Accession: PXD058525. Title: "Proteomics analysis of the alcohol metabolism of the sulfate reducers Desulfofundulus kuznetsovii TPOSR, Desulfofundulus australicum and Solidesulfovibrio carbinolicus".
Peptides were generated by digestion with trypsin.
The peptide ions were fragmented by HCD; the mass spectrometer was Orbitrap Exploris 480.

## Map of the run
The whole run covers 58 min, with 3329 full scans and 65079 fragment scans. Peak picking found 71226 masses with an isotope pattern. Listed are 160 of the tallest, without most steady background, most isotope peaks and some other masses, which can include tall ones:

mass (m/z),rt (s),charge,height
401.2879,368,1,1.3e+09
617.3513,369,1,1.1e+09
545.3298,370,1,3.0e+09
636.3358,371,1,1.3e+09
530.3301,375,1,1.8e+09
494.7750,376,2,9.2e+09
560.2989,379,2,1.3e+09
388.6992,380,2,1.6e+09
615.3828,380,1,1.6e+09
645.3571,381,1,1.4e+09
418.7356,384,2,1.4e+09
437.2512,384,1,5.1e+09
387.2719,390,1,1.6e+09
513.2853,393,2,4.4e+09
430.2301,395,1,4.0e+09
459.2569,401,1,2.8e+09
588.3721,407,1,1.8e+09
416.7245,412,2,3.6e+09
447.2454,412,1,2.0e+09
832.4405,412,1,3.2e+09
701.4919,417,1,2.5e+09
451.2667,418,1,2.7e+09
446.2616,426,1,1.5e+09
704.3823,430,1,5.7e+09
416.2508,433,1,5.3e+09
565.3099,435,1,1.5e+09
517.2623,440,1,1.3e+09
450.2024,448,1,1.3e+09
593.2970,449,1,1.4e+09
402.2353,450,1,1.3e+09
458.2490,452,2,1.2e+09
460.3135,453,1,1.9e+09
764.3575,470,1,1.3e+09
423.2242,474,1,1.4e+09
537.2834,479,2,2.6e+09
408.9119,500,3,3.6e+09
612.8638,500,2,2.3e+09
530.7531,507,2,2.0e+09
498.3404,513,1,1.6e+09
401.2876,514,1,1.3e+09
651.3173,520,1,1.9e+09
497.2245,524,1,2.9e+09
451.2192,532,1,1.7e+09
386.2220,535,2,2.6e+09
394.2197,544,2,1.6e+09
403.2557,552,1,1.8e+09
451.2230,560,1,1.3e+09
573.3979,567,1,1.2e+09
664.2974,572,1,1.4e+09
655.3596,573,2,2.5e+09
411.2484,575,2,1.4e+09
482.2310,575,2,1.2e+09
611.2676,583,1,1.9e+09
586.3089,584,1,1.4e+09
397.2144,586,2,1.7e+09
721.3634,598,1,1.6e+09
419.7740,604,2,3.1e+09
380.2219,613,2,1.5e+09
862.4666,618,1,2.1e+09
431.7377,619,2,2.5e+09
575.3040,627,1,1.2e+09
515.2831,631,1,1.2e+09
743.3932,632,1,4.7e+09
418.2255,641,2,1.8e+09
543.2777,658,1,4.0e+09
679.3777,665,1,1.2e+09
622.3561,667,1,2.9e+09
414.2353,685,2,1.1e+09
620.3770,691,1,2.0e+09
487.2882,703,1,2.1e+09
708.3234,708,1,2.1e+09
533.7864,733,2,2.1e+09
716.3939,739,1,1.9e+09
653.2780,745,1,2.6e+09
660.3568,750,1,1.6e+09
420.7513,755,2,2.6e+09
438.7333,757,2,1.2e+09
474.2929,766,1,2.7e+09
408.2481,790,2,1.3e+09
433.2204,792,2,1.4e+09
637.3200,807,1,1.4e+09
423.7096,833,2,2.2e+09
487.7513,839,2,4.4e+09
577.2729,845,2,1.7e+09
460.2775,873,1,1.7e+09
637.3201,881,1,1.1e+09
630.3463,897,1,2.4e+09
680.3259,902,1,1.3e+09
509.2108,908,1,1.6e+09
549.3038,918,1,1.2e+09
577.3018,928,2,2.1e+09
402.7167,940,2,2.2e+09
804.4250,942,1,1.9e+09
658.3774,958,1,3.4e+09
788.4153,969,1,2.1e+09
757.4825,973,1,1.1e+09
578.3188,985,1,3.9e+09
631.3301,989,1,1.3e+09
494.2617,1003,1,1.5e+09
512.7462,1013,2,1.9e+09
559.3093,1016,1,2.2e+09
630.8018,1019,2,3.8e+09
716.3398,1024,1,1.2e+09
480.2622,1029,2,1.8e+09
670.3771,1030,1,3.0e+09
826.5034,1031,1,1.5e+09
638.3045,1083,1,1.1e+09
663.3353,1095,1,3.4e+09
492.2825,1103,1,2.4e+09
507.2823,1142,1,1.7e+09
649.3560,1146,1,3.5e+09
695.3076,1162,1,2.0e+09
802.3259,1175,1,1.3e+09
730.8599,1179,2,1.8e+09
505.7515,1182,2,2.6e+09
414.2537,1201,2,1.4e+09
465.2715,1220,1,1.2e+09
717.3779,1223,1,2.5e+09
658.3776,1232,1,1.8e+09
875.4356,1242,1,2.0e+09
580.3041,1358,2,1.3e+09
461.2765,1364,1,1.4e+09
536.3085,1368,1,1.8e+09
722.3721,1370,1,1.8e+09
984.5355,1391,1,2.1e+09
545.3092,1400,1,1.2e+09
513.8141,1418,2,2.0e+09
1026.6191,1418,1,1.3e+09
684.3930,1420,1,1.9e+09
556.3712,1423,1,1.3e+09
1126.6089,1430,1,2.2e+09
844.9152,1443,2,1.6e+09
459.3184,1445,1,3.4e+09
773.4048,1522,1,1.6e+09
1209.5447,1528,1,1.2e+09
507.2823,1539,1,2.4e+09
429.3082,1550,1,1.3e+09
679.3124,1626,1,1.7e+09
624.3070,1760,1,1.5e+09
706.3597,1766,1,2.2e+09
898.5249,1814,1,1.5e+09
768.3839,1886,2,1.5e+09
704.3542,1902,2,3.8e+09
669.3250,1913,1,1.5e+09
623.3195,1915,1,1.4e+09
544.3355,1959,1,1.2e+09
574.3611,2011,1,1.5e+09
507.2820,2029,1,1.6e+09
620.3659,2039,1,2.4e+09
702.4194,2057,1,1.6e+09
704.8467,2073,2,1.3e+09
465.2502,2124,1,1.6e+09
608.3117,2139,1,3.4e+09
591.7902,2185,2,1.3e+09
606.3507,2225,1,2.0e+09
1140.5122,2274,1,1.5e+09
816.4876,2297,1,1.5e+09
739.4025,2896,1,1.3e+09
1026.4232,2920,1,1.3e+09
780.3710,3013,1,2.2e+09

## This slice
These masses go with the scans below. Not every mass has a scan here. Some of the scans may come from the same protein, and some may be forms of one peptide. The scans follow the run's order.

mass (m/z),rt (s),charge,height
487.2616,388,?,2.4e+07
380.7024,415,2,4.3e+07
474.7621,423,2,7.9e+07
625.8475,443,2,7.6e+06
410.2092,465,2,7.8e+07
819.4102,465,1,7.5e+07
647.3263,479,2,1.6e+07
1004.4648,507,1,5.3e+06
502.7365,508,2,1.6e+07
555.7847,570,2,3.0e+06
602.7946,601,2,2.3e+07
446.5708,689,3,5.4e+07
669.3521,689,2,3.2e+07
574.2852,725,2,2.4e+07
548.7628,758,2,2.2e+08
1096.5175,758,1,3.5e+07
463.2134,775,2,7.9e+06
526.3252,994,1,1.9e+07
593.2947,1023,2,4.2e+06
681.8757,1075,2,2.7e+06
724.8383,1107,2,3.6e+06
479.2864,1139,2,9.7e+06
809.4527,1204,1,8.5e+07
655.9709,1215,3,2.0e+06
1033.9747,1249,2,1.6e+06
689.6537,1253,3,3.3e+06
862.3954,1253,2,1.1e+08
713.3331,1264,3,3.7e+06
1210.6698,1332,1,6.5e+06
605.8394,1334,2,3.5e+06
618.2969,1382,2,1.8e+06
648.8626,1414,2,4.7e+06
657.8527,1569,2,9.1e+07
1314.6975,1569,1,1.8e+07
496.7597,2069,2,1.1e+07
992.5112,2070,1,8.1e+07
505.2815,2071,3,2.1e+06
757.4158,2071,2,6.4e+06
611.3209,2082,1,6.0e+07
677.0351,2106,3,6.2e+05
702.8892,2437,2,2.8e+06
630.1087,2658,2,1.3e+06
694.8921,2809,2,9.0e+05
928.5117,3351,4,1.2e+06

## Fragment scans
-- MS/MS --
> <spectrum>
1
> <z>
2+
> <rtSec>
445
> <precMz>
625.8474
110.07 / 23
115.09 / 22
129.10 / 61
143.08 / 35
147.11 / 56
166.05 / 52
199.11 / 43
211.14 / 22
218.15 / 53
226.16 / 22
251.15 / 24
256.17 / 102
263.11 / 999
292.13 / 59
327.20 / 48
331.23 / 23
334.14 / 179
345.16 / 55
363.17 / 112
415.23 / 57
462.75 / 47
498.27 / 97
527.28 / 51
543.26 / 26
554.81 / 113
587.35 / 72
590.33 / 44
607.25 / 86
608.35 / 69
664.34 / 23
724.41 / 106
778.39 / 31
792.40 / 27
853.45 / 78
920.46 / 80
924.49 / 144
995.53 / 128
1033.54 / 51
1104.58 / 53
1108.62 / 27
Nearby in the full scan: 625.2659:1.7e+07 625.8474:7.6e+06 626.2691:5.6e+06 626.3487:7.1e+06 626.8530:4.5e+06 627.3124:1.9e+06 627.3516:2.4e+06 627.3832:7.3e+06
Matches:
* AALAAEHGAQLAK [secure]
Source protein: Universal stress protein family protein (SAMN02745219_02505, A0A1M6J4N6, Desulfofundulus thermosubterraneus)
Fragment assignments: 110.07 is imm(H), 115.09 is a_2, 129.10 is y_1-H2O, 143.08 is b_2, 147.11 is y_1, 218.15 is y_2, 256.17 is b_3, 327.20 is b_4, 331.23 is y_3, 462.75 is y_9^2, 498.27 is y_10^2, 554.81 is y_11^2, 587.35 is y_6, 590.33 is y_12^2, 664.34 is b_7, 724.41 is y_7, 792.40 is b_9, 853.45 is y_8, 920.46 is b_10, 924.49 is y_9, 995.53 is y_10, 1033.54 is b_11, 1104.58 is b_12, 1108.62 is y_11

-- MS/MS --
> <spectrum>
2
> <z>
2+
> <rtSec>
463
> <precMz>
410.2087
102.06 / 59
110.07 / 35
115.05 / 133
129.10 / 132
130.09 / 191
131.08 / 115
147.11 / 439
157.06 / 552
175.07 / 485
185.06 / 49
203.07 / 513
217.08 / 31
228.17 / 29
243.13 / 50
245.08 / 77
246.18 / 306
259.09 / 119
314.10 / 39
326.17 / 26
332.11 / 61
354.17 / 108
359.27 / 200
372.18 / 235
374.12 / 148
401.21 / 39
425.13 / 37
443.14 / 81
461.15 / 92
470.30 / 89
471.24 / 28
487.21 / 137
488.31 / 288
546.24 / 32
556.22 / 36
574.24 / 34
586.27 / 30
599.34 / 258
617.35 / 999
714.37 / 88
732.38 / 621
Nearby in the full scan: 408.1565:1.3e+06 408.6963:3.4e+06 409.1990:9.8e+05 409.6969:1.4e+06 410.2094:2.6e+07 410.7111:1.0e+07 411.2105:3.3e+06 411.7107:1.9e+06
Matches:
* SDEELVK [secure]
Source protein: Large ribosomal subunit protein uL29 (rpmC, A0A1M6G8I7, Desulfofundulus thermosubterraneus)
Fragment assignments: 102.06 is imm(E), 129.10 is y_1-H2O, 130.09 is y_1-NH3, 147.11 is y_1, 175.07 is a_2, 185.06 is b_2-H2O, 203.07 is b_2, 217.08 is internal DE-CO, 228.17 is y_2-H2O, 243.13 is internal EL, 245.08 is internal DE, 246.18 is y_2, 259.09 is internal EE, 314.10 is b_3-H2O, 332.11 is b_3, 354.17 is internal EEL-H2O, 359.27 is y_3, 372.18 is internal EEL, 374.12 is internal DEE, 401.21 is prec-H2O^2, 443.14 is b_4-H2O, 461.15 is b_4, 470.30 is y_4-H2O, 471.24 is internal EELV, 487.21 is internal DEEL, 488.31 is y_4, 546.24 is a_5, 556.22 is b_5-H2O, 574.24 is b_5, 599.34 is y_5-H2O, 617.35 is y_5, 714.37 is y_6-H2O, 732.38 is y_6

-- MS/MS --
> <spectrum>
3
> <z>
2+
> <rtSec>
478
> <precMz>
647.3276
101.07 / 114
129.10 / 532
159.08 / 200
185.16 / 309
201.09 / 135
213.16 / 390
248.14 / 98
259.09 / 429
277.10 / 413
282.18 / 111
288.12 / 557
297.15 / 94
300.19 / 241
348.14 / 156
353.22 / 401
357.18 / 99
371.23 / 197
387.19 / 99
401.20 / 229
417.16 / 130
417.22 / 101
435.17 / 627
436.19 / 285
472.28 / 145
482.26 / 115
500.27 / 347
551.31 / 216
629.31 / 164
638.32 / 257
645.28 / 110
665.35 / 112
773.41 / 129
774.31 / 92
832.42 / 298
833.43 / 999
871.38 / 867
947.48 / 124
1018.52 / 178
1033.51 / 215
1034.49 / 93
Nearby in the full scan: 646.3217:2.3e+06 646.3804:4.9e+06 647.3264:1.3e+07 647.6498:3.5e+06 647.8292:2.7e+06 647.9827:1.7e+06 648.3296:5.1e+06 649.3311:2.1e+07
Matches:
* QFANPANPAAHR [favoured]
Source protein: Cysteine synthase (SAMN02745219_02664, A0A1M6JN86, Desulfofundulus thermosubterraneus), if the peptide is right
Fragment assignments: 101.07 is a_1, 248.14 is a_2, 417.22 is y_8^2, 551.31 is y_5, 629.31 is b_6, 638.32 is prec-H2O^2, 665.35 is y_6, 833.43 is y_8, 947.48 is y_9, 1018.52 is y_10

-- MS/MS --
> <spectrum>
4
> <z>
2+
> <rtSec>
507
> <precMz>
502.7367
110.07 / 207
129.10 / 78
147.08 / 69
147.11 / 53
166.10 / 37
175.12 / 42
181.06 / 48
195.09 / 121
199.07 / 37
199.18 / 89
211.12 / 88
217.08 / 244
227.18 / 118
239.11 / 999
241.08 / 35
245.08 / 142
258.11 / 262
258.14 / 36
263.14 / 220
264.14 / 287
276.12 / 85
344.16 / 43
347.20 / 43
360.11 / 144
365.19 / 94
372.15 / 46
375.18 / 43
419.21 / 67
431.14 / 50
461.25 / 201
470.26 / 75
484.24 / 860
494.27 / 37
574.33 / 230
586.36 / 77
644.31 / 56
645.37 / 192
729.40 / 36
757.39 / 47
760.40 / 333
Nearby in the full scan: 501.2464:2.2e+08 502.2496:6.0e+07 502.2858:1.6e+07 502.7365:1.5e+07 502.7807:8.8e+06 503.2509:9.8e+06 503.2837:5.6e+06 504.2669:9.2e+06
Matches:
* DEDALNTAR [secure]
Source protein: Cysteine synthase (SAMN02745219_02664, A0A1M6JN86, Desulfofundulus thermosubterraneus)
Fragment assignments: 175.12 is y_1, 217.08 is a_2, 245.08 is b_2, 347.20 is y_3, 360.11 is b_3, 431.14 is b_4, 461.25 is y_4, 574.33 is y_5, 645.37 is y_6, 760.40 is y_7

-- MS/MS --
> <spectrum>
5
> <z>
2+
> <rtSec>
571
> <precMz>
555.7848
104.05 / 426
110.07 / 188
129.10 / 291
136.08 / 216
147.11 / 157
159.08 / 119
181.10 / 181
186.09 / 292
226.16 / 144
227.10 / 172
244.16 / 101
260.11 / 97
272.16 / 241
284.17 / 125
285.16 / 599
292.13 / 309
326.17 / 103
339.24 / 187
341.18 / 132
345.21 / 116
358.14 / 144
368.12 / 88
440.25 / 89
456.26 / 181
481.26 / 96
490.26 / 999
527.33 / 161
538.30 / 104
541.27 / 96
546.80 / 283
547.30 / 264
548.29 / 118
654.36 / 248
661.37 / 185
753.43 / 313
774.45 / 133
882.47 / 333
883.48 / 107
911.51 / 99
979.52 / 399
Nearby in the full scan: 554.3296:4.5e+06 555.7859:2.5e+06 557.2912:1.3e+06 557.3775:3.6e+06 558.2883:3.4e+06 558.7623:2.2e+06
Matches:
* MPEVIQEHK [secure]
Source protein: Redox-sensing transcriptional repressor Rex (rex, A0A1M6L7M0, Desulfofundulus thermosubterraneus)
Fragment assignments: 104.05 is imm(M), 110.07 is imm(H), 129.10 is y_1-H2O, 147.11 is y_1, 227.10 is internal PE, 284.17 is y_2, 326.17 is internal PEV, 358.14 is b_3, 481.26 is y_8-H2O^2, 490.26 is y_8^2, 541.27 is y_4, 654.36 is y_5, 753.43 is y_6, 882.47 is y_7, 979.52 is y_8

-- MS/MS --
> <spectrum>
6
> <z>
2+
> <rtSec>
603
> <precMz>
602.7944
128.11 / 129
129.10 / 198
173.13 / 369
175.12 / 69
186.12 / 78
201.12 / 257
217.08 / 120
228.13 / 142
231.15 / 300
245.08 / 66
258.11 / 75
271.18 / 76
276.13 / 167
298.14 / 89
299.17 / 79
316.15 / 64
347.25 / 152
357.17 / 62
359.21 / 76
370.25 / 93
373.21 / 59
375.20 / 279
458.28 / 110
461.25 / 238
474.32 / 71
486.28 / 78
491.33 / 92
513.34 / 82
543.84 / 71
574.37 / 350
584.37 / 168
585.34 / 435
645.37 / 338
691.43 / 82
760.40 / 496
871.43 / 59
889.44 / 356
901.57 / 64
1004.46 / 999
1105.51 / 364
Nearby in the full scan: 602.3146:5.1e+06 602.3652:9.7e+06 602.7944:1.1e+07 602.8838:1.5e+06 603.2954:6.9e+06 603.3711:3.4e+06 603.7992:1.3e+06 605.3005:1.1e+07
Compared with scan 4, the neutral mass is about 200.12 Da heavier. Recurring here: that scan's y_1, y_4, y_6 and y_7.
Matches:
* VTDEDALNTAR [secure]
Source protein: Cysteine synthase (SAMN02745219_02664, A0A1M6JN86, Desulfofundulus thermosubterraneus)
Fragment assignments: 173.13 is a_2, 175.12 is y_1, 201.12 is b_2, 217.08 is internal TD, 228.13 is internal LN, 245.08 is internal DE, 298.14 is b_3-H2O, 299.17 is internal ALN, 316.15 is b_3, 461.25 is y_4, 645.37 is y_6, 760.40 is y_7, 871.43 is y_8-H2O, 889.44 is y_8, 1004.46 is y_9, 1105.51 is y_10

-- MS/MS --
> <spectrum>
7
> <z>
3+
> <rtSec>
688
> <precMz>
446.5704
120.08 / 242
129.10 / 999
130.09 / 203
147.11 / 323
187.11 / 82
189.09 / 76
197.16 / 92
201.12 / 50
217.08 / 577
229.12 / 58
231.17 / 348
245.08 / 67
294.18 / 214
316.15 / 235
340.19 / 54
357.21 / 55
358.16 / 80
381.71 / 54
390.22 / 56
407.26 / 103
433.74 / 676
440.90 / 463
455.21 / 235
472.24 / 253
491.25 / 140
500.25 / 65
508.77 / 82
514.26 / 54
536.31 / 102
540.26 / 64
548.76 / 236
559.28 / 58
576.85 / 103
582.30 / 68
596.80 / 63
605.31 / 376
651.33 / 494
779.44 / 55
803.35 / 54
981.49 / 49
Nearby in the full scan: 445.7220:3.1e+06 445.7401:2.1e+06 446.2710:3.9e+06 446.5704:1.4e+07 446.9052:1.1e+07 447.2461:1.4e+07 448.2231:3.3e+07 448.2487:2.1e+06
Matches:
* KLDDSKDELFK [secure]
Source protein: Large ribosomal subunit protein uL29 (rpmC, A0A1M6G8I7, Desulfofundulus thermosubterraneus)
Fragment assignments: 120.08 is imm(F), 129.10 is y_1-H2O, 130.09 is y_1-NH3, 147.11 is y_1, 201.12 is internal LD-CO, 217.08 is internal DE-CO, 229.12 is internal LD, 245.08 is internal DE, 294.18 is y_2, 340.19 is b_3-NH3, 357.21 is b_3, 358.16 is internal DEL, 381.71 is y_6-NH3^2, 390.22 is y_6^2, 407.26 is y_3, 433.74 is y_7^2, 440.90 is prec-NH3^3, 455.21 is b_4-NH3, 472.24 is b_4, 491.25 is y_8^2, 514.26 is b_9-NH3^2, 536.31 is y_4, 548.76 is y_9^2, 559.28 is b_5, 596.80 is y_10-NH3^2, 605.31 is y_10^2, 651.33 is y_5, 779.44 is y_6, 981.49 is y_8

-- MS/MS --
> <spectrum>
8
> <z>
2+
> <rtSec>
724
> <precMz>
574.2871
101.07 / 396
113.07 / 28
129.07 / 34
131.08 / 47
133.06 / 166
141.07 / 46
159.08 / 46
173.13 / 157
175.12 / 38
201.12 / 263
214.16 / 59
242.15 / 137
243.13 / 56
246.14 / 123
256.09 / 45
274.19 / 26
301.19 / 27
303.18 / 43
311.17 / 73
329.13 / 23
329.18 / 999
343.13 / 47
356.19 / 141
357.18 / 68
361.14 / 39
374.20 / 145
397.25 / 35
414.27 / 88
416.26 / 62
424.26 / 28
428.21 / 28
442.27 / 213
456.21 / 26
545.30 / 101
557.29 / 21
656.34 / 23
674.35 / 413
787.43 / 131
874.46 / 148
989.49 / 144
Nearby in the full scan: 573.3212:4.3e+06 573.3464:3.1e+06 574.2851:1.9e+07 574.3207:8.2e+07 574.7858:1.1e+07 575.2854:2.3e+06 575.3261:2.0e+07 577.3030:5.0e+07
Matches:
* GTDSIEEIQR [secure]
Source protein: Guanylate kinase (gmk, A0A1M6BQT3, Desulfofundulus thermosubterraneus)
Fragment assignments: 101.07 is imm(Q), 131.08 is a_2, 141.07 is b_2-H2O, 159.08 is b_2, 175.12 is y_1, 256.09 is b_3-H2O, 303.18 is y_2, 343.13 is b_4-H2O, 361.14 is b_4, 416.26 is y_3, 456.21 is b_5-H2O, 545.30 is y_4, 656.34 is y_5-H2O, 674.35 is y_5, 787.43 is y_6, 874.46 is y_7, 989.49 is y_8

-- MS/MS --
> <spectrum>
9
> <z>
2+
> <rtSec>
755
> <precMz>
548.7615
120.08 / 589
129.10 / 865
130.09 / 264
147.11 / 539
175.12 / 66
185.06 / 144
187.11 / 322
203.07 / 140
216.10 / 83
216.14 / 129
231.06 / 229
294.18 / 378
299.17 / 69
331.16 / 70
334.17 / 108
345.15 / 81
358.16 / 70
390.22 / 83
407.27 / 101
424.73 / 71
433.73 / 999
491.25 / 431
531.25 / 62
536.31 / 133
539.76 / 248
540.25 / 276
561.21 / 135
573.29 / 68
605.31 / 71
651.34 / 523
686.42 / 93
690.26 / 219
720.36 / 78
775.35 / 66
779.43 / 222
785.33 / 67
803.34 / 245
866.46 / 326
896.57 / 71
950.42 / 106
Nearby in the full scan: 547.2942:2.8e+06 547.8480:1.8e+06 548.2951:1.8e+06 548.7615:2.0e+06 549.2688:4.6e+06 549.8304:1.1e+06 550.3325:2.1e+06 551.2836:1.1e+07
Compared with scan 7, the neutral mass is about 241.18 Da lighter. The peaks in common include scan 7's y_2, y_3, y_4, y_5, y_6, y_6^2, y_7^2 and y_8^2. Moved by the same mass: that scan's b_4 to 231.06 (b_2 here).
Matches:
* DDSKDELFK [secure]
Source protein: Large ribosomal subunit protein uL29 (rpmC, A0A1M6G8I7, Desulfofundulus thermosubterraneus)
Fragment assignments: 120.08 is imm(F), 129.10 is y_1-H2O, 130.09 is y_1-NH3, 147.11 is y_1, 203.07 is a_2, 216.14 is internal SK, 231.06 is b_2, 294.18 is y_2, 331.16 is internal DSK, 358.16 is internal DEL, 390.22 is y_6^2, 407.27 is y_3, 424.73 is y_7-H2O^2, 433.73 is y_7^2, 491.25 is y_8^2, 536.31 is y_4, 539.76 is prec-H2O^2, 540.25 is prec-NH3^2, 561.21 is b_5, 651.34 is y_5, 690.26 is b_6, 775.35 is a_7, 779.43 is y_6, 785.33 is b_7-H2O, 803.34 is b_7, 866.46 is y_7, 950.42 is b_8

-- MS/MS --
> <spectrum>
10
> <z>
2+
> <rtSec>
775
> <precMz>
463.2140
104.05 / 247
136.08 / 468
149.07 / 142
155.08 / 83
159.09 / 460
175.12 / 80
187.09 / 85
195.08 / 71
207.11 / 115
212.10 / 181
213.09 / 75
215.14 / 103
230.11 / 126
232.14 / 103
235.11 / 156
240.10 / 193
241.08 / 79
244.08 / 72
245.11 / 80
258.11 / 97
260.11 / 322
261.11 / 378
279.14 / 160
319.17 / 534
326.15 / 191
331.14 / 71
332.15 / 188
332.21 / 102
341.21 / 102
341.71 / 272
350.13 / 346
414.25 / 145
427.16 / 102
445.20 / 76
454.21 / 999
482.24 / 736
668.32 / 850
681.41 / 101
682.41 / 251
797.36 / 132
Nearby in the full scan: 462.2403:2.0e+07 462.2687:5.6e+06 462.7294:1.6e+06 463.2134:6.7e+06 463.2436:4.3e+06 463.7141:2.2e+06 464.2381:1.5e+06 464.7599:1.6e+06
Matches:
* QEWYSGR [secure]
Source protein: Glutamate synthase domain-containing protein 2 (SAMN02745218_02263, A0A1M5BPT1, Desulfofundulus australicus)
Fragment assignments: 136.08 is imm(Y), 159.09 is imm(W), 175.12 is y_1, 230.11 is a_2, 232.14 is y_2, 240.10 is b_2-H2O, 241.08 is b_2-NH3, 258.11 is b_2, 319.17 is y_3, 326.15 is y_5-NH3^2, 427.16 is b_3-NH3, 454.21 is prec-H2O^2, 482.24 is y_4, 668.32 is y_5, 797.36 is y_6

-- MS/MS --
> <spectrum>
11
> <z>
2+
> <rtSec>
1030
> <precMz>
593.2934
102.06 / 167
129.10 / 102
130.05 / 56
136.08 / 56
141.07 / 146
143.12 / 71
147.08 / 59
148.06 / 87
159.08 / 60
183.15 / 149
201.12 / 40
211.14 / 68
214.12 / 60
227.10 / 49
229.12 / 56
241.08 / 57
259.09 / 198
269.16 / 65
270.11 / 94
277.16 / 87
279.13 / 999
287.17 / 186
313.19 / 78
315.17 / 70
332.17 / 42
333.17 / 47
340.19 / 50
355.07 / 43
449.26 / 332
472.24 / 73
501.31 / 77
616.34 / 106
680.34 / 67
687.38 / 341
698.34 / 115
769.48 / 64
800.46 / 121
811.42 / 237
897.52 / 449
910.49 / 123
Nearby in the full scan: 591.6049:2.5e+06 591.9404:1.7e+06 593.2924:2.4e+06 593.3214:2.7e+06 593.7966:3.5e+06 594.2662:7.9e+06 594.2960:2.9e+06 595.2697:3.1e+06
Matches: none found

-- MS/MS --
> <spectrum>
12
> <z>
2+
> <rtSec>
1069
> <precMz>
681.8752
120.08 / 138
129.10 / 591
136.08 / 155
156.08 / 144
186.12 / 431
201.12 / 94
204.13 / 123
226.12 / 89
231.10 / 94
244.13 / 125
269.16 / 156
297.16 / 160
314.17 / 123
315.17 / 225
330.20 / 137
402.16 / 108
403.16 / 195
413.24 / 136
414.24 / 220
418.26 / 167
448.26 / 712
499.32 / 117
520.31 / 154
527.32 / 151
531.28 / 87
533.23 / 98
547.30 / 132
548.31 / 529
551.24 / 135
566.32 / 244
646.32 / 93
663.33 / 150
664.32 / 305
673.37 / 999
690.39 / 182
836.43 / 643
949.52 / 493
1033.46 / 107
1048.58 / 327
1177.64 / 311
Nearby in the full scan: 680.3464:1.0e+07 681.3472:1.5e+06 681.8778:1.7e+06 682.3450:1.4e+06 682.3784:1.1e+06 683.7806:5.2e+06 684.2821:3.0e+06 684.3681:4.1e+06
Matches:
* GKEVLYPQPFGK [secure]
Source protein: Glutamate synthase domain-containing protein 2 (SAMN02745218_02263, A0A1M5BPT1, Desulfofundulus australicus)
Fragment assignments: 120.08 is imm(F), 129.10 is y_1-H2O, 136.08 is imm(Y), 186.12 is b_2, 204.13 is y_2, 226.12 is internal PQ, 297.16 is b_3-H2O, 315.17 is b_3, 414.24 is b_4, 448.26 is y_4, 499.32 is a_5, 527.32 is b_5, 673.37 is y_6, 690.39 is b_6, 836.43 is y_7, 949.52 is y_8, 1048.58 is y_9, 1177.64 is y_10

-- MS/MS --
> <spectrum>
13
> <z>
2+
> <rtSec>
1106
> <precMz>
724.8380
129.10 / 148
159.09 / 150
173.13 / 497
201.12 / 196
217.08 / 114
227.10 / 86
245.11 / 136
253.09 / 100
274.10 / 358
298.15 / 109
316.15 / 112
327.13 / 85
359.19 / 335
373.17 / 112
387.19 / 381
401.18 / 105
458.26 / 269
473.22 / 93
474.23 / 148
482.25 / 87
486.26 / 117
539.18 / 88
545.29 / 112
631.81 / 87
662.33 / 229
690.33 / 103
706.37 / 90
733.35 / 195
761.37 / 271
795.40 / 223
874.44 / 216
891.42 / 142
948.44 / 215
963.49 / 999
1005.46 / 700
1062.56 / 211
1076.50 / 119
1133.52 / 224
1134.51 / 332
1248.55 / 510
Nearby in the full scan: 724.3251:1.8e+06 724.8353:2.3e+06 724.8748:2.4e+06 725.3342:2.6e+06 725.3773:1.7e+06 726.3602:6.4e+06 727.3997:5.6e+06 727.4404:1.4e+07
Matches:
* TVDGAGGGTGMSPWR [secure]
Source protein: Glutamate synthase domain-containing protein 2 (SAMN02745218_02263, A0A1M5BPT1, Desulfofundulus australicus)
Fragment assignments: 159.09 is imm(W), 173.13 is a_2, 201.12 is b_2, 316.15 is b_3, 373.17 is b_4, 545.29 is y_4, 733.35 is y_6, 891.42 is y_8, 948.44 is y_9, 1005.46 is y_10, 1076.50 is y_11, 1133.52 is y_12, 1248.55 is y_13

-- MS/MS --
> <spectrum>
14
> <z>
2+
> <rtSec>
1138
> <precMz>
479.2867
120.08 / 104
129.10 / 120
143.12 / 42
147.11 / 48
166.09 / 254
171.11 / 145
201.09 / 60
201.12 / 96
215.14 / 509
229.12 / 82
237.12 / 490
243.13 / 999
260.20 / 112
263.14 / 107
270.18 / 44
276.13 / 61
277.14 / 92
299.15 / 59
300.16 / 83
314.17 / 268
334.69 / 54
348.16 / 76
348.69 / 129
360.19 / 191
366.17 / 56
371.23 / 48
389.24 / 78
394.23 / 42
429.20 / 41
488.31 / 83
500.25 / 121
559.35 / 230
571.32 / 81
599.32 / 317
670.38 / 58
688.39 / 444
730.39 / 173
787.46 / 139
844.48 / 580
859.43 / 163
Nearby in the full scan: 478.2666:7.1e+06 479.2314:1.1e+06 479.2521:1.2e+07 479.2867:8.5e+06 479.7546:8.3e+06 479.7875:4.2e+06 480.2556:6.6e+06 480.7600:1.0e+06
Matches:
* LGVEAVEIK [favoured]
* LGVEAVELK [outside chance]
The sequence fits with Ile and with Leu.
Source protein: Glutamate synthase domain-containing protein 2 (SAMN02745218_02263, A0A1M5BPT1, Desulfofundulus australicus)
Fragment assignments (top candidate): 129.10 is y_1-H2O, 143.12 is a_2, 147.11 is y_1, 171.11 is b_2, 260.20 is y_2, 270.18 is b_3, 300.16 is internal VEA, 371.23 is y_3-H2O, 389.24 is y_3, 394.23 is y_7^2, 488.31 is y_4, 559.35 is y_5, 670.38 is y_6-H2O, 688.39 is y_6, 787.46 is y_7, 844.48 is y_8

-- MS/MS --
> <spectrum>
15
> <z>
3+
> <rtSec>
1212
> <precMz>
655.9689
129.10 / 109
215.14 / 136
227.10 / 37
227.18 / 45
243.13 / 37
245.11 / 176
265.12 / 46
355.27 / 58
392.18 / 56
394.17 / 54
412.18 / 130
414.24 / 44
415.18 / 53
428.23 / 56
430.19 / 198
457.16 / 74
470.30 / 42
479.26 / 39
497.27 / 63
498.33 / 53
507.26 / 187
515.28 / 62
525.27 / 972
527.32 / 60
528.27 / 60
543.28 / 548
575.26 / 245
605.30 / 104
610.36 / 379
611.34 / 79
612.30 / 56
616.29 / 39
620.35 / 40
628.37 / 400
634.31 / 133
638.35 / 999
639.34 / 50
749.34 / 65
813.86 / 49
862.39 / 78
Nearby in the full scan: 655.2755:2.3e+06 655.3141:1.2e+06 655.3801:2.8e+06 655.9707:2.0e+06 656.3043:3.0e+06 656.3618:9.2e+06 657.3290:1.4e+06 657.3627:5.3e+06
Matches:
* ELPEDDPLNSNHPGEFR [favoured]
Source protein: Uncharacterized conserved protein, DUF39 family (SAMN02745218_02224, A0A1M5BJZ7, Desulfofundulus australicus), if the peptide is right
Fragment assignments: 215.14 is a_2, 243.13 is b_2, 575.26 is y_15^3, 605.30 is y_5, 634.31 is y_11^2, 749.34 is y_13^2, 813.86 is y_14^2, 862.39 is y_15^2

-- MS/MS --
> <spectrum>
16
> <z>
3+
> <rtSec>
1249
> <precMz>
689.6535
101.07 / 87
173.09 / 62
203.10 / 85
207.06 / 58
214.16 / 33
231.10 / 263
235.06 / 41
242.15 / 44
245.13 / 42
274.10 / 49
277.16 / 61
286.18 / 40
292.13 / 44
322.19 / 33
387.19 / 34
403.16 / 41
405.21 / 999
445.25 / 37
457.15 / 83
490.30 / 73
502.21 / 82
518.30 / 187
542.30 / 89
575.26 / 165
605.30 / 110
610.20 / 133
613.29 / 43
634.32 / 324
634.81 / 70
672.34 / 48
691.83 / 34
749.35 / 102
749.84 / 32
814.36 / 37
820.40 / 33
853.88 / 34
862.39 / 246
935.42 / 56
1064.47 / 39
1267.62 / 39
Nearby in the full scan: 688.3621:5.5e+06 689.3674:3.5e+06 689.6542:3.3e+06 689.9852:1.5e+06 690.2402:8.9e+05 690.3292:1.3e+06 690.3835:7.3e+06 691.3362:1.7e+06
Matches:
* TELPEDDPLNSNHPGEFR [probable]
Source protein: Uncharacterized conserved protein, DUF39 family (SAMN02745218_02224, A0A1M5BJZ7, Desulfofundulus australicus)
Fragment assignments: 203.10 is a_2, 231.10 is b_2, 322.19 is y_2, 457.15 is internal PEDD, 575.26 is y_15^3, 605.30 is y_5, 691.83 is y_12^2, 853.88 is y_15-NH3^2, 862.39 is y_15^2, 1267.62 is y_11

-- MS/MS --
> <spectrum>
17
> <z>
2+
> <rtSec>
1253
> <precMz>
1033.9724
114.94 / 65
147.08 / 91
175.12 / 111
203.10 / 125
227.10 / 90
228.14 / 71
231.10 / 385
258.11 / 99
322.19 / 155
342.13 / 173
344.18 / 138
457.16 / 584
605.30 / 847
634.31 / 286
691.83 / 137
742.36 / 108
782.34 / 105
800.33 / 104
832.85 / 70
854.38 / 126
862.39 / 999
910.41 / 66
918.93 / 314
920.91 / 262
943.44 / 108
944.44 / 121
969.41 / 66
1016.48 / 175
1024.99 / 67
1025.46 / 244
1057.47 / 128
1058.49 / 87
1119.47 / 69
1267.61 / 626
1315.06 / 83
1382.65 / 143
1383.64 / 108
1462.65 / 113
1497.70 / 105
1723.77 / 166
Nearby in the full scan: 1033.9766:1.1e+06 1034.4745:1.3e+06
The same neutral mass as scan 16, in a different charge state and at about the same time. Shared peaks include that scan's b_2, y_2, y_5, y_11, y_12^2 and y_15^2.
Matches:
* TELPEDDPLNSNHPGEFR [secure]
Source protein: Uncharacterized conserved protein, DUF39 family (SAMN02745218_02224, A0A1M5BJZ7, Desulfofundulus australicus)
Fragment assignments: 175.12 is y_1, 203.10 is a_2, 227.10 is internal PE, 228.14 is internal LN, 231.10 is b_2, 322.19 is y_2, 342.13 is internal PED, 344.18 is b_3, 457.16 is internal PEDD, 605.30 is y_5, 634.31 is y_11^2, 691.83 is y_12^2, 742.36 is y_6, 800.33 is b_7, 862.39 is y_15^2, 910.41 is y_16-NH3^2, 918.93 is y_16^2, 943.44 is y_8, 944.44 is y_8 iso1, 1025.46 is prec-NH3^2, 1057.47 is y_9, 1267.61 is y_11, 1382.65 is y_12, 1462.65 is b_13, 1497.70 is y_13, 1723.77 is y_15

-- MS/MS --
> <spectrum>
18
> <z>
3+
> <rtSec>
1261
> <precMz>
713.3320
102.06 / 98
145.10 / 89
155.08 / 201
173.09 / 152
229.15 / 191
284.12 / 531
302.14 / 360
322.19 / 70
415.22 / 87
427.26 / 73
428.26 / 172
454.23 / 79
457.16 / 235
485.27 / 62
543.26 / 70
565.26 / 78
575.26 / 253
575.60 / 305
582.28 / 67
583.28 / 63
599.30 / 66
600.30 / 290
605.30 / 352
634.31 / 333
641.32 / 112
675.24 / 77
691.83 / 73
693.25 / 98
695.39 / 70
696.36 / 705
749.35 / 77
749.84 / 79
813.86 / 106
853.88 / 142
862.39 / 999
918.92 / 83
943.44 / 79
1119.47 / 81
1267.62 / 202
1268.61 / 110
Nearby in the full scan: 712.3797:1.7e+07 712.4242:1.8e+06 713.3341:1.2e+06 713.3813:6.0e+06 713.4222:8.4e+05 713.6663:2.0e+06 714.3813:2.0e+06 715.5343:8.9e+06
Relative to scan 16, this peptide measures about 71.04 Da heavier. The peaks in common include scan 16's y_2, y_5, y_11, y_12^2 and y_15^2. Moved by the same mass: that scan's b_2 to 302.14 (b_3 here).
Matches:
* ATELPEDDPLNSNHPGEFR [secure]
Source protein: Uncharacterized conserved protein, DUF39 family (SAMN02745218_02224, A0A1M5BJZ7, Desulfofundulus australicus)
Fragment assignments: 102.06 is imm(E), 145.10 is a_2, 155.08 is b_2-H2O, 173.09 is b_2, 284.12 is b_3-H2O, 302.14 is b_3, 322.19 is y_2, 415.22 is b_4, 457.16 is internal PEDD, 605.30 is y_5, 634.31 is y_11^2, 641.32 is b_6, 691.83 is y_12^2, 749.35 is y_13^2, 749.84 is y_13^2 iso1, 813.86 is y_14^2, 853.88 is y_15-NH3^2, 862.39 is y_15^2, 918.92 is y_16^2, 943.44 is y_8, 1267.62 is y_11

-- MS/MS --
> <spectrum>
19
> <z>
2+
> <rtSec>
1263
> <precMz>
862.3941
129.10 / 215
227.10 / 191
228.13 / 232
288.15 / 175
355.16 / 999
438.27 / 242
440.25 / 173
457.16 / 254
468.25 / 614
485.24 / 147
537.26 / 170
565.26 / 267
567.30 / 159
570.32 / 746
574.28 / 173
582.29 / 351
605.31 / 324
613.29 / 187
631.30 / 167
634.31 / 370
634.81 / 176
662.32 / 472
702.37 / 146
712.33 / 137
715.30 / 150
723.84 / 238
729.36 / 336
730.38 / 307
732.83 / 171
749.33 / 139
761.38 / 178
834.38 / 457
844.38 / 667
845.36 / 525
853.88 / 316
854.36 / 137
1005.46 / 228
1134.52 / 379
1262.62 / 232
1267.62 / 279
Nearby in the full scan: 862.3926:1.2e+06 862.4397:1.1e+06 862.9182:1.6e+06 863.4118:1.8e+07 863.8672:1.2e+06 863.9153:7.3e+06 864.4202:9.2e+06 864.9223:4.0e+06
Matches: unknown

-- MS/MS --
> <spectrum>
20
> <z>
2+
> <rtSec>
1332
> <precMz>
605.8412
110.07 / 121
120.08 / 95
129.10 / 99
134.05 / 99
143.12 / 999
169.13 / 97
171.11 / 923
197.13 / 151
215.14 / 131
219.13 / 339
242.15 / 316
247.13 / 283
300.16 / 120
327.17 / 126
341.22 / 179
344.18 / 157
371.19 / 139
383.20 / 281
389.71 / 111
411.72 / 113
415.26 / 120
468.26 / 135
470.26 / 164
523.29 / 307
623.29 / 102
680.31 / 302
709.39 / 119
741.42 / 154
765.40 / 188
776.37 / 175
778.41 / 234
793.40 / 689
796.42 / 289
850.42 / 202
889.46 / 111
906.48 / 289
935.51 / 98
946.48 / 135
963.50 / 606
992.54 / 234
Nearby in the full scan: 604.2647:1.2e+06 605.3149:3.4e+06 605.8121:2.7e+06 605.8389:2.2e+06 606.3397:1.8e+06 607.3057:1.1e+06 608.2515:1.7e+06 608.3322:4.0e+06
Matches:
* AVAVEPAASPVLS [secure]
Source protein: Cysteine synthase (SAMN02745219_02664, A0A1M6JN86, Desulfofundulus thermosubterraneus)
Fragment assignments: 143.12 is a_2, 169.13 is internal PV-CO, 171.11 is b_2, 197.13 is internal PV, 219.13 is y_2, 242.15 is b_3, 300.16 is internal AVE, 327.17 is internal PAAS, 341.22 is b_4, 415.26 is y_4, 470.26 is b_5, 523.29 is internal PAASPV, 709.39 is b_8, 741.42 is y_8, 778.41 is b_9-H2O, 796.42 is b_9, 992.54 is b_11

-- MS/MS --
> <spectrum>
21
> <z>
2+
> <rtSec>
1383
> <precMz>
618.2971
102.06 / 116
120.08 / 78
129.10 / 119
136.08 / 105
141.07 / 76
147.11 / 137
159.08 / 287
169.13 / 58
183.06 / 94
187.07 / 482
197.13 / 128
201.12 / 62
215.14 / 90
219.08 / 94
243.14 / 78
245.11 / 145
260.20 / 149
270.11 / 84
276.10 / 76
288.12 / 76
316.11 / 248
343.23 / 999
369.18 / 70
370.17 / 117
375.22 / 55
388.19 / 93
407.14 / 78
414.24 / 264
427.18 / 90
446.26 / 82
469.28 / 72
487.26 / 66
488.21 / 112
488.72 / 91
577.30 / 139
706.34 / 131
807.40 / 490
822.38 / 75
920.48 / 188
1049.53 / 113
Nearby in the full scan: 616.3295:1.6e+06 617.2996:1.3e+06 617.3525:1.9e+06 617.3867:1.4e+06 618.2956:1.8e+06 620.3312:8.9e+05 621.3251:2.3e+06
Matches:
* GEELTEMADLK [secure]
Source protein: Dihydroorotase (pyrC, A0A1M6BSX6, Desulfofundulus thermosubterraneus)
Fragment assignments: 102.06 is imm(E), 129.10 is y_1-H2O, 147.11 is y_1, 159.08 is a_2, 187.07 is b_2, 197.13 is internal LT-H2O, 215.14 is internal LT, 243.14 is internal EL, 260.20 is y_2, 288.12 is a_3, 316.11 is b_3, 375.22 is y_3, 446.26 is y_4, 577.30 is y_5, 706.34 is y_6, 807.40 is y_7, 920.48 is y_8, 1049.53 is y_9

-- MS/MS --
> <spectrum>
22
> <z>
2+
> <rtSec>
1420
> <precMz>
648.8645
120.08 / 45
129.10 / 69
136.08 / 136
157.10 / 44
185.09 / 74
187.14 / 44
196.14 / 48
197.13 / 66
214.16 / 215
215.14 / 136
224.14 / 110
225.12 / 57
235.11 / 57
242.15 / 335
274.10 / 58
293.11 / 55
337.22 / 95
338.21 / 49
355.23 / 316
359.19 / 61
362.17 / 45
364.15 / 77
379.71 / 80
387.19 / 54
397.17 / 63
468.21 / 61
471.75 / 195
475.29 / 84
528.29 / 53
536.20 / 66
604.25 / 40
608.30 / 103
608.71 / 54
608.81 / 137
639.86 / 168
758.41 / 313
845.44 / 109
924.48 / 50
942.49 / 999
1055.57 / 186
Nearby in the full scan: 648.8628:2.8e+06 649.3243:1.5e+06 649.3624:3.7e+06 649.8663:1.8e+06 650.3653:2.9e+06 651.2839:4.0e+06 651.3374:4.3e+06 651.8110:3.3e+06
Matches:
* QLLPSPADGLTGK [probable]
Source protein: Uncharacterized conserved protein, DUF39 family (SAMN02745218_02224, A0A1M5BJZ7, Desulfofundulus australicus)
Fragment assignments: 129.10 is y_1-H2O, 157.10 is internal PS-CO, 185.09 is internal PS, 187.14 is internal LT-CO, 197.13 is internal LT-H2O, 214.16 is a_2, 215.14 is internal LT, 224.14 is b_2-H2O, 225.12 is b_2-NH3, 242.15 is b_2, 337.22 is b_3-H2O, 338.21 is b_3-NH3, 355.23 is b_3, 379.71 is y_8^2, 387.19 is internal DGLT, 468.21 is internal PSPAD, 471.75 is y_10^2, 475.29 is y_5, 528.29 is y_11^2, 639.86 is prec-H2O^2, 758.41 is y_8, 845.44 is y_9, 924.48 is y_10-H2O, 942.49 is y_10, 1055.57 is y_11

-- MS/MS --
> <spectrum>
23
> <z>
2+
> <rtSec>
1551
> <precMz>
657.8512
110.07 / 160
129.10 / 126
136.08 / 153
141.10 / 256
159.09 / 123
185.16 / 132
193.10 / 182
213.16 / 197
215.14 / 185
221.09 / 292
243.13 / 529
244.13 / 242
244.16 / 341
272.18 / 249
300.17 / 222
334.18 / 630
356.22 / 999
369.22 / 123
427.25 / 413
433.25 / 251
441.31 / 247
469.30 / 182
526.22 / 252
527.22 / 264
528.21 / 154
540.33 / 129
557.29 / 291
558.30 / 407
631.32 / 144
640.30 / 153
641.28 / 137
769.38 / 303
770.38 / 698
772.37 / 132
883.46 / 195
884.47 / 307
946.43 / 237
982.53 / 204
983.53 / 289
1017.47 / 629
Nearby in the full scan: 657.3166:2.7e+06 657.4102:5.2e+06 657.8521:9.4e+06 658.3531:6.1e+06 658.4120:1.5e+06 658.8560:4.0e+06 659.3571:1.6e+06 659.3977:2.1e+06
Matches:
* GYIVLPDPTDPK [secure]
Source protein: Glutamate synthase domain-containing protein 2 (SAMN02745218_02263, A0A1M5BPT1, Desulfofundulus australicus)
Fragment assignments: 129.10 is y_1-H2O, 136.08 is imm(Y), 193.10 is a_2, 221.09 is b_2, 244.16 is y_2, 334.18 is b_3, 433.25 is b_4, 526.22 is internal PDPTD, 557.29 is y_5, 769.38 is y_7

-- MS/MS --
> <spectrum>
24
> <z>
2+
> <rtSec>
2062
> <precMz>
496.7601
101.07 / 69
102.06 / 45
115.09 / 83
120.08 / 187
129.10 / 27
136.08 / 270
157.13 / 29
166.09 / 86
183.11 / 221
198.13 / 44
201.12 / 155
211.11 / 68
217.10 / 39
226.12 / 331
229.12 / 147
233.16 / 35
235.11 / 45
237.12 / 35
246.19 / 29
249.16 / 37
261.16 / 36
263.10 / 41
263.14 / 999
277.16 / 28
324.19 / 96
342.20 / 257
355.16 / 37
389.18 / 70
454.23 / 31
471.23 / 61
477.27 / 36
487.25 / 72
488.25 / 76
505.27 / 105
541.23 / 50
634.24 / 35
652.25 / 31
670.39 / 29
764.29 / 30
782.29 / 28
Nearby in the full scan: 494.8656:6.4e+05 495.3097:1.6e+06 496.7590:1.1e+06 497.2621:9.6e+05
Matches:
* EVLYPQPF [secure]
Source protein: Glutamate synthase domain-containing protein 2 (SAMN02745218_02263, A0A1M5BPT1, Desulfofundulus australicus)
Fragment assignments: 101.07 is imm(Q), 102.06 is a_1, 120.08 is imm(F), 136.08 is imm(Y), 166.09 is y_1, 198.13 is internal PQ-CO, 201.12 is a_2, 211.11 is b_2-H2O, 226.12 is internal PQ, 229.12 is b_2, 249.16 is internal LY-CO, 263.14 is y_2, 277.16 is internal LY, 324.19 is b_3-H2O, 342.20 is b_3, 389.18 is internal YPQ, 471.23 is y_4-NH3, 477.27 is a_4, 487.25 is b_4-H2O, 488.25 is y_4, 505.27 is b_4

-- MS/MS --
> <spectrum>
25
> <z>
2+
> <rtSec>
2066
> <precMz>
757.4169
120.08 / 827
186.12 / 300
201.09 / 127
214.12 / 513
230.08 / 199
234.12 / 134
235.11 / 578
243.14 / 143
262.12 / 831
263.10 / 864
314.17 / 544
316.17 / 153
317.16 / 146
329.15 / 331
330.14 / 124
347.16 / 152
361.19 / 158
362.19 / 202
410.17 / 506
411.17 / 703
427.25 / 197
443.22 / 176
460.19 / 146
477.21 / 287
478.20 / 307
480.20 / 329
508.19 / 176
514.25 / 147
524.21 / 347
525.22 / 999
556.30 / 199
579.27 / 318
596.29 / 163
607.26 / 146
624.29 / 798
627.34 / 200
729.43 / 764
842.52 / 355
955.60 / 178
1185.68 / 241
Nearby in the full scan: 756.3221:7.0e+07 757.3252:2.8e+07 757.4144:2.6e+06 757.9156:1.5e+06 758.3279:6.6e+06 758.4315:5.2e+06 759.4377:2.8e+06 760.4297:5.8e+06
Matches:
* NDVTELIGSTPLVR [probable]
Source protein: Cysteine synthase (SAMN02745219_02664, A0A1M6JN86, Desulfofundulus thermosubterraneus)
Fragment assignments: 230.08 is b_2, 329.15 is b_3, 729.43 is y_7, 842.52 is y_8, 955.60 is y_9, 1185.68 is y_11

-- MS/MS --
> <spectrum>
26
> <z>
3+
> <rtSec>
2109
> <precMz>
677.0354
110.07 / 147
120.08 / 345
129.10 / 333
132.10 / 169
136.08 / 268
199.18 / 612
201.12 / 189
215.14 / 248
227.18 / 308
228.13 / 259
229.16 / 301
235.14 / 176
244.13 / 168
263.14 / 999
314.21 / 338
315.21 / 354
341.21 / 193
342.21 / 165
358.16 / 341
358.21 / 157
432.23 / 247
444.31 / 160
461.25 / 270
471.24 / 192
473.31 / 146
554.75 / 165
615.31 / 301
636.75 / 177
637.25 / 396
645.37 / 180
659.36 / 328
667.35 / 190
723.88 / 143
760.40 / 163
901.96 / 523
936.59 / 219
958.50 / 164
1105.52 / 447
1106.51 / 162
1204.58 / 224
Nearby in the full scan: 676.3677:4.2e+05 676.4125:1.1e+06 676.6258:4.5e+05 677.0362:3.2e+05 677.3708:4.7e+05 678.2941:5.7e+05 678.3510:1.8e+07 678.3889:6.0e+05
Compared with scan 6, this peptide measures about 824.51 Da heavier. The peaks in common include scan 6's y_4, y_6, y_7 and y_10.
Matches:
* LLDEIIKVTDEDALNTAR [probable]
Source protein: Cysteine synthase (SAMN02745219_02664, A0A1M6JN86, Desulfofundulus thermosubterraneus)
Fragment assignments: 199.18 is a_2, 227.18 is b_2, 314.21 is a_3, 358.16 is internal LDE, 461.25 is y_4, 471.24 is b_4, 645.37 is y_6, 760.40 is y_7, 901.96 is y_16^2, 958.50 is y_17^2, 1105.52 is y_10, 1204.58 is y_11

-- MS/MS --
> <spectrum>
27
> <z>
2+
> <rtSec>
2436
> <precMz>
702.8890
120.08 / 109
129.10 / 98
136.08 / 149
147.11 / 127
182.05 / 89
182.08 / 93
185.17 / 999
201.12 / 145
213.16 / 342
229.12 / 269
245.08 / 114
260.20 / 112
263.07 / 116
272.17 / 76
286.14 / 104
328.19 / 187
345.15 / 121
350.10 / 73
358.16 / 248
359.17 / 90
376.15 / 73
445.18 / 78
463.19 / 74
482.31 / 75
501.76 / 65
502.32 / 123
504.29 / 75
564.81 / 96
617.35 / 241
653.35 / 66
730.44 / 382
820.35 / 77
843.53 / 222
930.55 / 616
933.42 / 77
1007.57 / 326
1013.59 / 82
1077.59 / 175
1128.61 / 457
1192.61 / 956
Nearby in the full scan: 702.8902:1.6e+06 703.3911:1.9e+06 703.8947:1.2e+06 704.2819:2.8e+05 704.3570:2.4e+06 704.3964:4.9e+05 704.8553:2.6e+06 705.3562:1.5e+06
Matches:
* VIDM[Oxidation]SLLDEIIK [secure]
Source protein: Cysteine synthase (SAMN02745219_02664, A0A1M6JN86, Desulfofundulus thermosubterraneus)
Fragment assignments: 129.10 is y_1-H2O, 147.11 is y_1, 185.17 is a_2, 201.12 is internal SL, 213.16 is b_2, 229.12 is internal ID, 245.08 is internal DE, 260.20 is y_2, 263.07 is internal DM[Oxidation], 328.19 is b_3, 350.10 is internal DM[Oxidation]S, 358.16 is internal LDE, 376.15 is internal IDM[Oxidation], 463.19 is internal IDM[Oxidation]S, 502.32 is y_4, 617.35 is y_5, 653.35 is y_11^2, 730.44 is y_6, 843.53 is y_7, 930.55 is y_8, 1013.59 is y_9-CH4SO, 1077.59 is y_9, 1128.61 is y_10-CH4SO, 1192.61 is y_10

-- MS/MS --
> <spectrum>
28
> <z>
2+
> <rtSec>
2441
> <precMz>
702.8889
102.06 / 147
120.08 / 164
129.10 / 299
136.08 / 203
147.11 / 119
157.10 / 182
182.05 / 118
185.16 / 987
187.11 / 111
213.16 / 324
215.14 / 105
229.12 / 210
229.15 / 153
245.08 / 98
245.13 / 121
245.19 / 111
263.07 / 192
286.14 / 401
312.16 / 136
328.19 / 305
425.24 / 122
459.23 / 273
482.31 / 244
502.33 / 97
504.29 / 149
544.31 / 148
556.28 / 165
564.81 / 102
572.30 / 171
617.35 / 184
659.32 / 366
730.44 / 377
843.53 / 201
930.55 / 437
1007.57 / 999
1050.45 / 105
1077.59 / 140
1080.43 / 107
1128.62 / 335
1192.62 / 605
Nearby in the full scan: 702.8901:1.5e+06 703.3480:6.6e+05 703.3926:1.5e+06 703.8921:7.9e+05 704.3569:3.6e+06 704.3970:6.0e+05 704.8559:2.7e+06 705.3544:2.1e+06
The same precursor as scan 27 and at about the same time. The peaks in common include that scan's y_1, y_4, y_5, y_6, y_7, y_8, y_9 and y_10.
Matches:
* VIDM[Oxidation]SLLDEIIK [secure]
Source protein: Cysteine synthase (SAMN02745219_02664, A0A1M6JN86, Desulfofundulus thermosubterraneus)
Fragment assignments: 102.06 is imm(E), 129.10 is y_1-H2O, 147.11 is y_1, 185.16 is a_2, 213.16 is b_2, 328.19 is b_3, 502.33 is y_4, 617.35 is y_5, 730.44 is y_6, 843.53 is y_7, 930.55 is y_8, 1077.59 is y_9, 1128.62 is y_10-CH4SO, 1192.62 is y_10

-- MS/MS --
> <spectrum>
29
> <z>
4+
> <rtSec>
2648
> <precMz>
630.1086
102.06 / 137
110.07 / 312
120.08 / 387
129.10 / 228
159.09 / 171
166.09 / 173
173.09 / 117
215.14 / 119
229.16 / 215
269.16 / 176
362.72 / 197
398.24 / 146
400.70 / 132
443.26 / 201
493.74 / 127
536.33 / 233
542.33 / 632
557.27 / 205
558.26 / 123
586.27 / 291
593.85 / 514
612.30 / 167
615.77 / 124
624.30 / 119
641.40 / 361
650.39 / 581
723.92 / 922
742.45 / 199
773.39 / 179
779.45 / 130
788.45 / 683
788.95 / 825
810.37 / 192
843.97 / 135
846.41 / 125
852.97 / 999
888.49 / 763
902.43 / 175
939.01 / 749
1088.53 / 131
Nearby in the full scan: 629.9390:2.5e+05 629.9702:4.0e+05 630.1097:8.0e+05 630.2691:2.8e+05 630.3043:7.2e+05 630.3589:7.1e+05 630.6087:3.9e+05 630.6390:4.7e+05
Matches:
* SGKAVVVTAEEFIDIVREKGLTR [probable]
Source protein: Uncharacterized conserved protein, DUF39 family (SAMN02745218_02224, A0A1M5BJZ7, Desulfofundulus australicus)
Fragment assignments: 102.06 is imm(E), 120.08 is imm(F), 173.09 is internal TA, 215.14 is internal LT, 362.72 is b_8-H2O^2, 398.24 is b_9-H2O^2, 443.26 is b_5, 536.33 is y_9^2, 542.33 is b_6, 593.85 is y_10^2, 641.40 is b_7, 650.39 is y_11^2, 723.92 is y_12^2, 742.45 is b_8, 779.45 is y_13-H2O^2, 788.45 is y_13^2, 843.97 is y_14-H2O^2, 852.97 is y_14^2, 888.49 is y_15^2, 939.01 is y_16^2

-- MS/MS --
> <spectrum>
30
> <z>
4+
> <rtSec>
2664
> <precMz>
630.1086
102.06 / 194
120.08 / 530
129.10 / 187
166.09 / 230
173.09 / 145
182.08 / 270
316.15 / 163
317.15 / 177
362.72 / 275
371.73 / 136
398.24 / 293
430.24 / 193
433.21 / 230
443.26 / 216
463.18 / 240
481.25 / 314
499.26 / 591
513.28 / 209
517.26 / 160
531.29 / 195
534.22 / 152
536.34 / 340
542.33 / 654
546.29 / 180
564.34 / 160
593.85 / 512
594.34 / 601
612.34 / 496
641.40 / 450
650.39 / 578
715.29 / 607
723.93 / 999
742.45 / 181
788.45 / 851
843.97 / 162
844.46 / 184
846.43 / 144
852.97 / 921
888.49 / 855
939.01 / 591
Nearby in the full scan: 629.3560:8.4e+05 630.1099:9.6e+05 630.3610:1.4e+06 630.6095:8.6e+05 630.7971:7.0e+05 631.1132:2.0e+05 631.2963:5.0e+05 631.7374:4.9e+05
The same precursor as scan 29 and at about the same time. Recurring here: that scan's y_9^2, y_10^2, y_11^2, y_12^2, y_13^2, y_14^2, y_15^2 and y_16^2.
Matches:
* SGKAVVVTAEEFIDIVREKGLTR [probable]
Source protein: Uncharacterized conserved protein, DUF39 family (SAMN02745218_02224, A0A1M5BJZ7, Desulfofundulus australicus)
Fragment assignments: 102.06 is imm(E), 120.08 is imm(F), 173.09 is internal TA, 362.72 is b_8-H2O^2, 371.73 is b_8^2, 398.24 is b_9-H2O^2, 443.26 is b_5, 536.34 is y_9^2, 542.33 is b_6, 593.85 is y_10^2, 641.40 is b_7, 650.39 is y_11^2, 723.93 is y_12^2, 742.45 is b_8, 788.45 is y_13^2, 843.97 is y_14-H2O^2, 844.46 is y_14-NH3^2, 852.97 is y_14^2, 888.49 is y_15^2, 939.01 is y_16^2

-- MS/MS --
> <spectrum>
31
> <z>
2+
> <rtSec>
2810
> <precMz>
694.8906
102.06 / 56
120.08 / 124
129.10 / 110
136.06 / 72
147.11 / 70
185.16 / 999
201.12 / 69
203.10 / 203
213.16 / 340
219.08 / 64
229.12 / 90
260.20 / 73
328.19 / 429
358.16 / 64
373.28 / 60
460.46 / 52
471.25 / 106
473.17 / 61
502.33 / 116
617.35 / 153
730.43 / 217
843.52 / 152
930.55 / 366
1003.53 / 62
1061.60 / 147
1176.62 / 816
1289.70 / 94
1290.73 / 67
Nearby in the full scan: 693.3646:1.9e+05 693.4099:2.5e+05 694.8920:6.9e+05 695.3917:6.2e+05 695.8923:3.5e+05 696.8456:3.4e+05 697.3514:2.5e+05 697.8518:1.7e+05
Relative to scan 28, the neutral mass is about 16.00 Da lighter. Shared peaks include scan 28's b_2, b_3, y_1, y_4, y_5, y_6, y_7 and y_8. Shifted by that mass: scan 28's y_9 to 1061.60, y_10 to 1176.62.
Matches:
* VIDMSLLDEIIK [secure]
Source protein: Cysteine synthase (SAMN02745219_02664, A0A1M6JN86, Desulfofundulus thermosubterraneus)
Fragment assignments: 102.06 is imm(E), 129.10 is y_1-H2O, 147.11 is y_1, 185.16 is a_2, 201.12 is internal SL, 213.16 is b_2, 219.08 is internal MS, 229.12 is internal ID, 260.20 is y_2, 328.19 is b_3, 358.16 is internal LDE, 373.28 is y_3, 471.25 is internal LLDE, 502.33 is y_4, 617.35 is y_5, 730.43 is y_6, 843.52 is y_7, 930.55 is y_8, 1061.60 is y_9, 1176.62 is y_10, 1289.70 is y_11

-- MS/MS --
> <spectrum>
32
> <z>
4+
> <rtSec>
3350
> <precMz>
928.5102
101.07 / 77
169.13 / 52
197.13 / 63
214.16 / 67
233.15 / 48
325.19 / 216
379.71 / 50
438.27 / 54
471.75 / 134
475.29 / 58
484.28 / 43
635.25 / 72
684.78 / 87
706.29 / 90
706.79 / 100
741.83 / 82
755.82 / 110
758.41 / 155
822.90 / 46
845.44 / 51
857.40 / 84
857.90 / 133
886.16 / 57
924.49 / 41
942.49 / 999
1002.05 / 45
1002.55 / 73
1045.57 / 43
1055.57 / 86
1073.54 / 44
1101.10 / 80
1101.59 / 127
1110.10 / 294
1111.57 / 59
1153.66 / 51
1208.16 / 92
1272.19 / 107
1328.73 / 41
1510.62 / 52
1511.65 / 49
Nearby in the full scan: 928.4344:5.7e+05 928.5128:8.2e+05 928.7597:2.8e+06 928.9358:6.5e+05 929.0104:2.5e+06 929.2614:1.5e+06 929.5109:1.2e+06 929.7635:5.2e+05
Matches:
* EIAGILKEWIQKGEFFLSEPVKLLPSPADGLTGK [probable]
Source protein: a variant or close relative of Uncharacterized conserved protein, DUF39 family (SAMN02745218_02224, A0A1M5BJZ7, Desulfofundulus australicus)
Fragment assignments: 101.07 is imm(Q), 169.13 is internal PV-CO, 197.13 is internal PV, 379.71 is y_8^2, 471.75 is y_10^2, 475.29 is y_5, 484.28 is b_5, 758.41 is y_8, 845.44 is y_9, 886.16 is b_23^3, 924.49 is y_10-H2O, 942.49 is y_10, 1002.05 is b_17^2, 1002.55 is b_17^2 iso1, 1045.57 is b_18^2, 1055.57 is y_11, 1101.10 is b_19-H2O^2, 1101.59 is b_19-NH3^2, 1110.10 is b_19^2, 1153.66 is b_10, 1208.16 is b_21^2, 1272.19 is b_22^2, 1328.73 is b_23^2

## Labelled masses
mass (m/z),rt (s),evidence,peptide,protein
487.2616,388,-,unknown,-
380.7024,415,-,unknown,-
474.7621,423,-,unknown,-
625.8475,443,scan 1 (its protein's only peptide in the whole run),AALAAEHGAQLAK,Universal stress protein family protein (A0A1M6J4N6) (rests on one peptide)
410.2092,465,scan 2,SDEELVK,rpmC
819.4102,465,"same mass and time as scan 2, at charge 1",SDEELVK,rpmC
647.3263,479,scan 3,QFANPANPAAHR (uncertain),"Cysteine synthase (A0A1M6JN86), if the peptide is right"
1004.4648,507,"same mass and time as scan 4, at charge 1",DEDALNTAR,Cysteine synthase (A0A1M6JN86)
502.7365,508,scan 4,DEDALNTAR,Cysteine synthase (A0A1M6JN86)
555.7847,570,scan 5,MPEVIQEHK,rex
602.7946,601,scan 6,VTDEDALNTAR,Cysteine synthase (A0A1M6JN86)
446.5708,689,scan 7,KLDDSKDELFK,rpmC
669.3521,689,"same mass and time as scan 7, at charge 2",KLDDSKDELFK,rpmC
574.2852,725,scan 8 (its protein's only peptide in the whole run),GTDSIEEIQR,gmk (rests on one peptide)
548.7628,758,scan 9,DDSKDELFK,rpmC
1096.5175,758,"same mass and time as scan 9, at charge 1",DDSKDELFK,rpmC
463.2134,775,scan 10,QEWYSGR,Glutamate synthase domain-containing protein 2 (A0A1M5BPT1)
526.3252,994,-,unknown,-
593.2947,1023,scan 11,unknown,-
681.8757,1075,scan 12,GKEVLYPQPFGK,Glutamate synthase domain-containing protein 2 (A0A1M5BPT1)
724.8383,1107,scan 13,TVDGAGGGTGMSPWR,Glutamate synthase domain-containing protein 2 (A0A1M5BPT1)
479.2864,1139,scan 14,LGVEAVEIK (I or L uncertain),Glutamate synthase domain-containing protein 2 (A0A1M5BPT1)
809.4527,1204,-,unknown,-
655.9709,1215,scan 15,ELPEDDPLNSNHPGEFR (uncertain),"Uncharacterized conserved protein, DUF39 family (A0A1M5BJZ7), if the peptide is right"
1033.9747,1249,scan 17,TELPEDDPLNSNHPGEFR,"Uncharacterized conserved protein, DUF39 family (A0A1M5BJZ7)"
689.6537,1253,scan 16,TELPEDDPLNSNHPGEFR,"Uncharacterized conserved protein, DUF39 family (A0A1M5BJZ7)"
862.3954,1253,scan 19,unknown,-
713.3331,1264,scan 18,ATELPEDDPLNSNHPGEFR,"Uncharacterized conserved protein, DUF39 family (A0A1M5BJZ7)"
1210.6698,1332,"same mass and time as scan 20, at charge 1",AVAVEPAASPVLS,Cysteine synthase (A0A1M6JN86)
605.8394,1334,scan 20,AVAVEPAASPVLS,Cysteine synthase (A0A1M6JN86)
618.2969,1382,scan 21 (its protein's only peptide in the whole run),GEELTEMADLK,pyrC (rests on one peptide)
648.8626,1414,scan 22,QLLPSPADGLTGK,"Uncharacterized conserved protein, DUF39 family (A0A1M5BJZ7)"
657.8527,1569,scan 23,GYIVLPDPTDPK,Glutamate synthase domain-containing protein 2 (A0A1M5BPT1)
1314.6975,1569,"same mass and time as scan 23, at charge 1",GYIVLPDPTDPK,Glutamate synthase domain-containing protein 2 (A0A1M5BPT1)
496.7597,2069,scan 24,EVLYPQPF,Glutamate synthase domain-containing protein 2 (A0A1M5BPT1)
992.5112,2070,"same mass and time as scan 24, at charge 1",EVLYPQPF,Glutamate synthase domain-containing protein 2 (A0A1M5BPT1)
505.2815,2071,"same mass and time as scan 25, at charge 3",NDVTELIGSTPLVR,Cysteine synthase (A0A1M6JN86)
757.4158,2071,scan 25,NDVTELIGSTPLVR,Cysteine synthase (A0A1M6JN86)
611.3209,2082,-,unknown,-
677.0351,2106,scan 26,LLDEIIKVTDEDALNTAR,Cysteine synthase (A0A1M6JN86)
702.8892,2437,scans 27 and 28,VIDM[Oxidation]SLLDEIIK,Cysteine synthase (A0A1M6JN86)
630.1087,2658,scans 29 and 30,SGKAVVVTAEEFIDIVREKGLTR,"Uncharacterized conserved protein, DUF39 family (A0A1M5BJZ7)"
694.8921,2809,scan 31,VIDMSLLDEIIK,Cysteine synthase (A0A1M6JN86)
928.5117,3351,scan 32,EIAGILKEWIQKGEFFLSEPVKLLPSPADGLTGK,"a variant or close relative of Uncharacterized conserved protein, DUF39 family (A0A1M5BJZ7)"

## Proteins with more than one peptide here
- Scans 2, 7 and 9: 3 peptides of Large ribosomal subunit protein uL29 (rpmC, A0A1M6G8I7, Desulfofundulus thermosubterraneus). These scans cover residues 10-27 of its 67 residues.
- Scans 4, 6, 20, 25, 26, 27, 28 and 31: 6 peptides of Cysteine synthase (SAMN02745219_02664, A0A1M6JN86, Desulfofundulus thermosubterraneus). These scans cover residues 5-18, 199-211 and 231-253 of its 306 residues. Scan 3 may belong here too.
- Scans 10, 12, 13, 14, 23 and 24: 6 peptides of Glutamate synthase domain-containing protein 2 (SAMN02745218_02263, A0A1M5BPT1, Desulfofundulus australicus). These scans cover residues 50-61, 182-188, 212-220, 247-258 and 328-342 of its 526 residues.
- Scans 16, 17, 18, 22, 29, 30 and 32: 5 peptides of Uncharacterized conserved protein, DUF39 family (SAMN02745218_02224, A0A1M5BJZ7, Desulfofundulus australicus) or of its close relatives. Scan 15 may belong here too.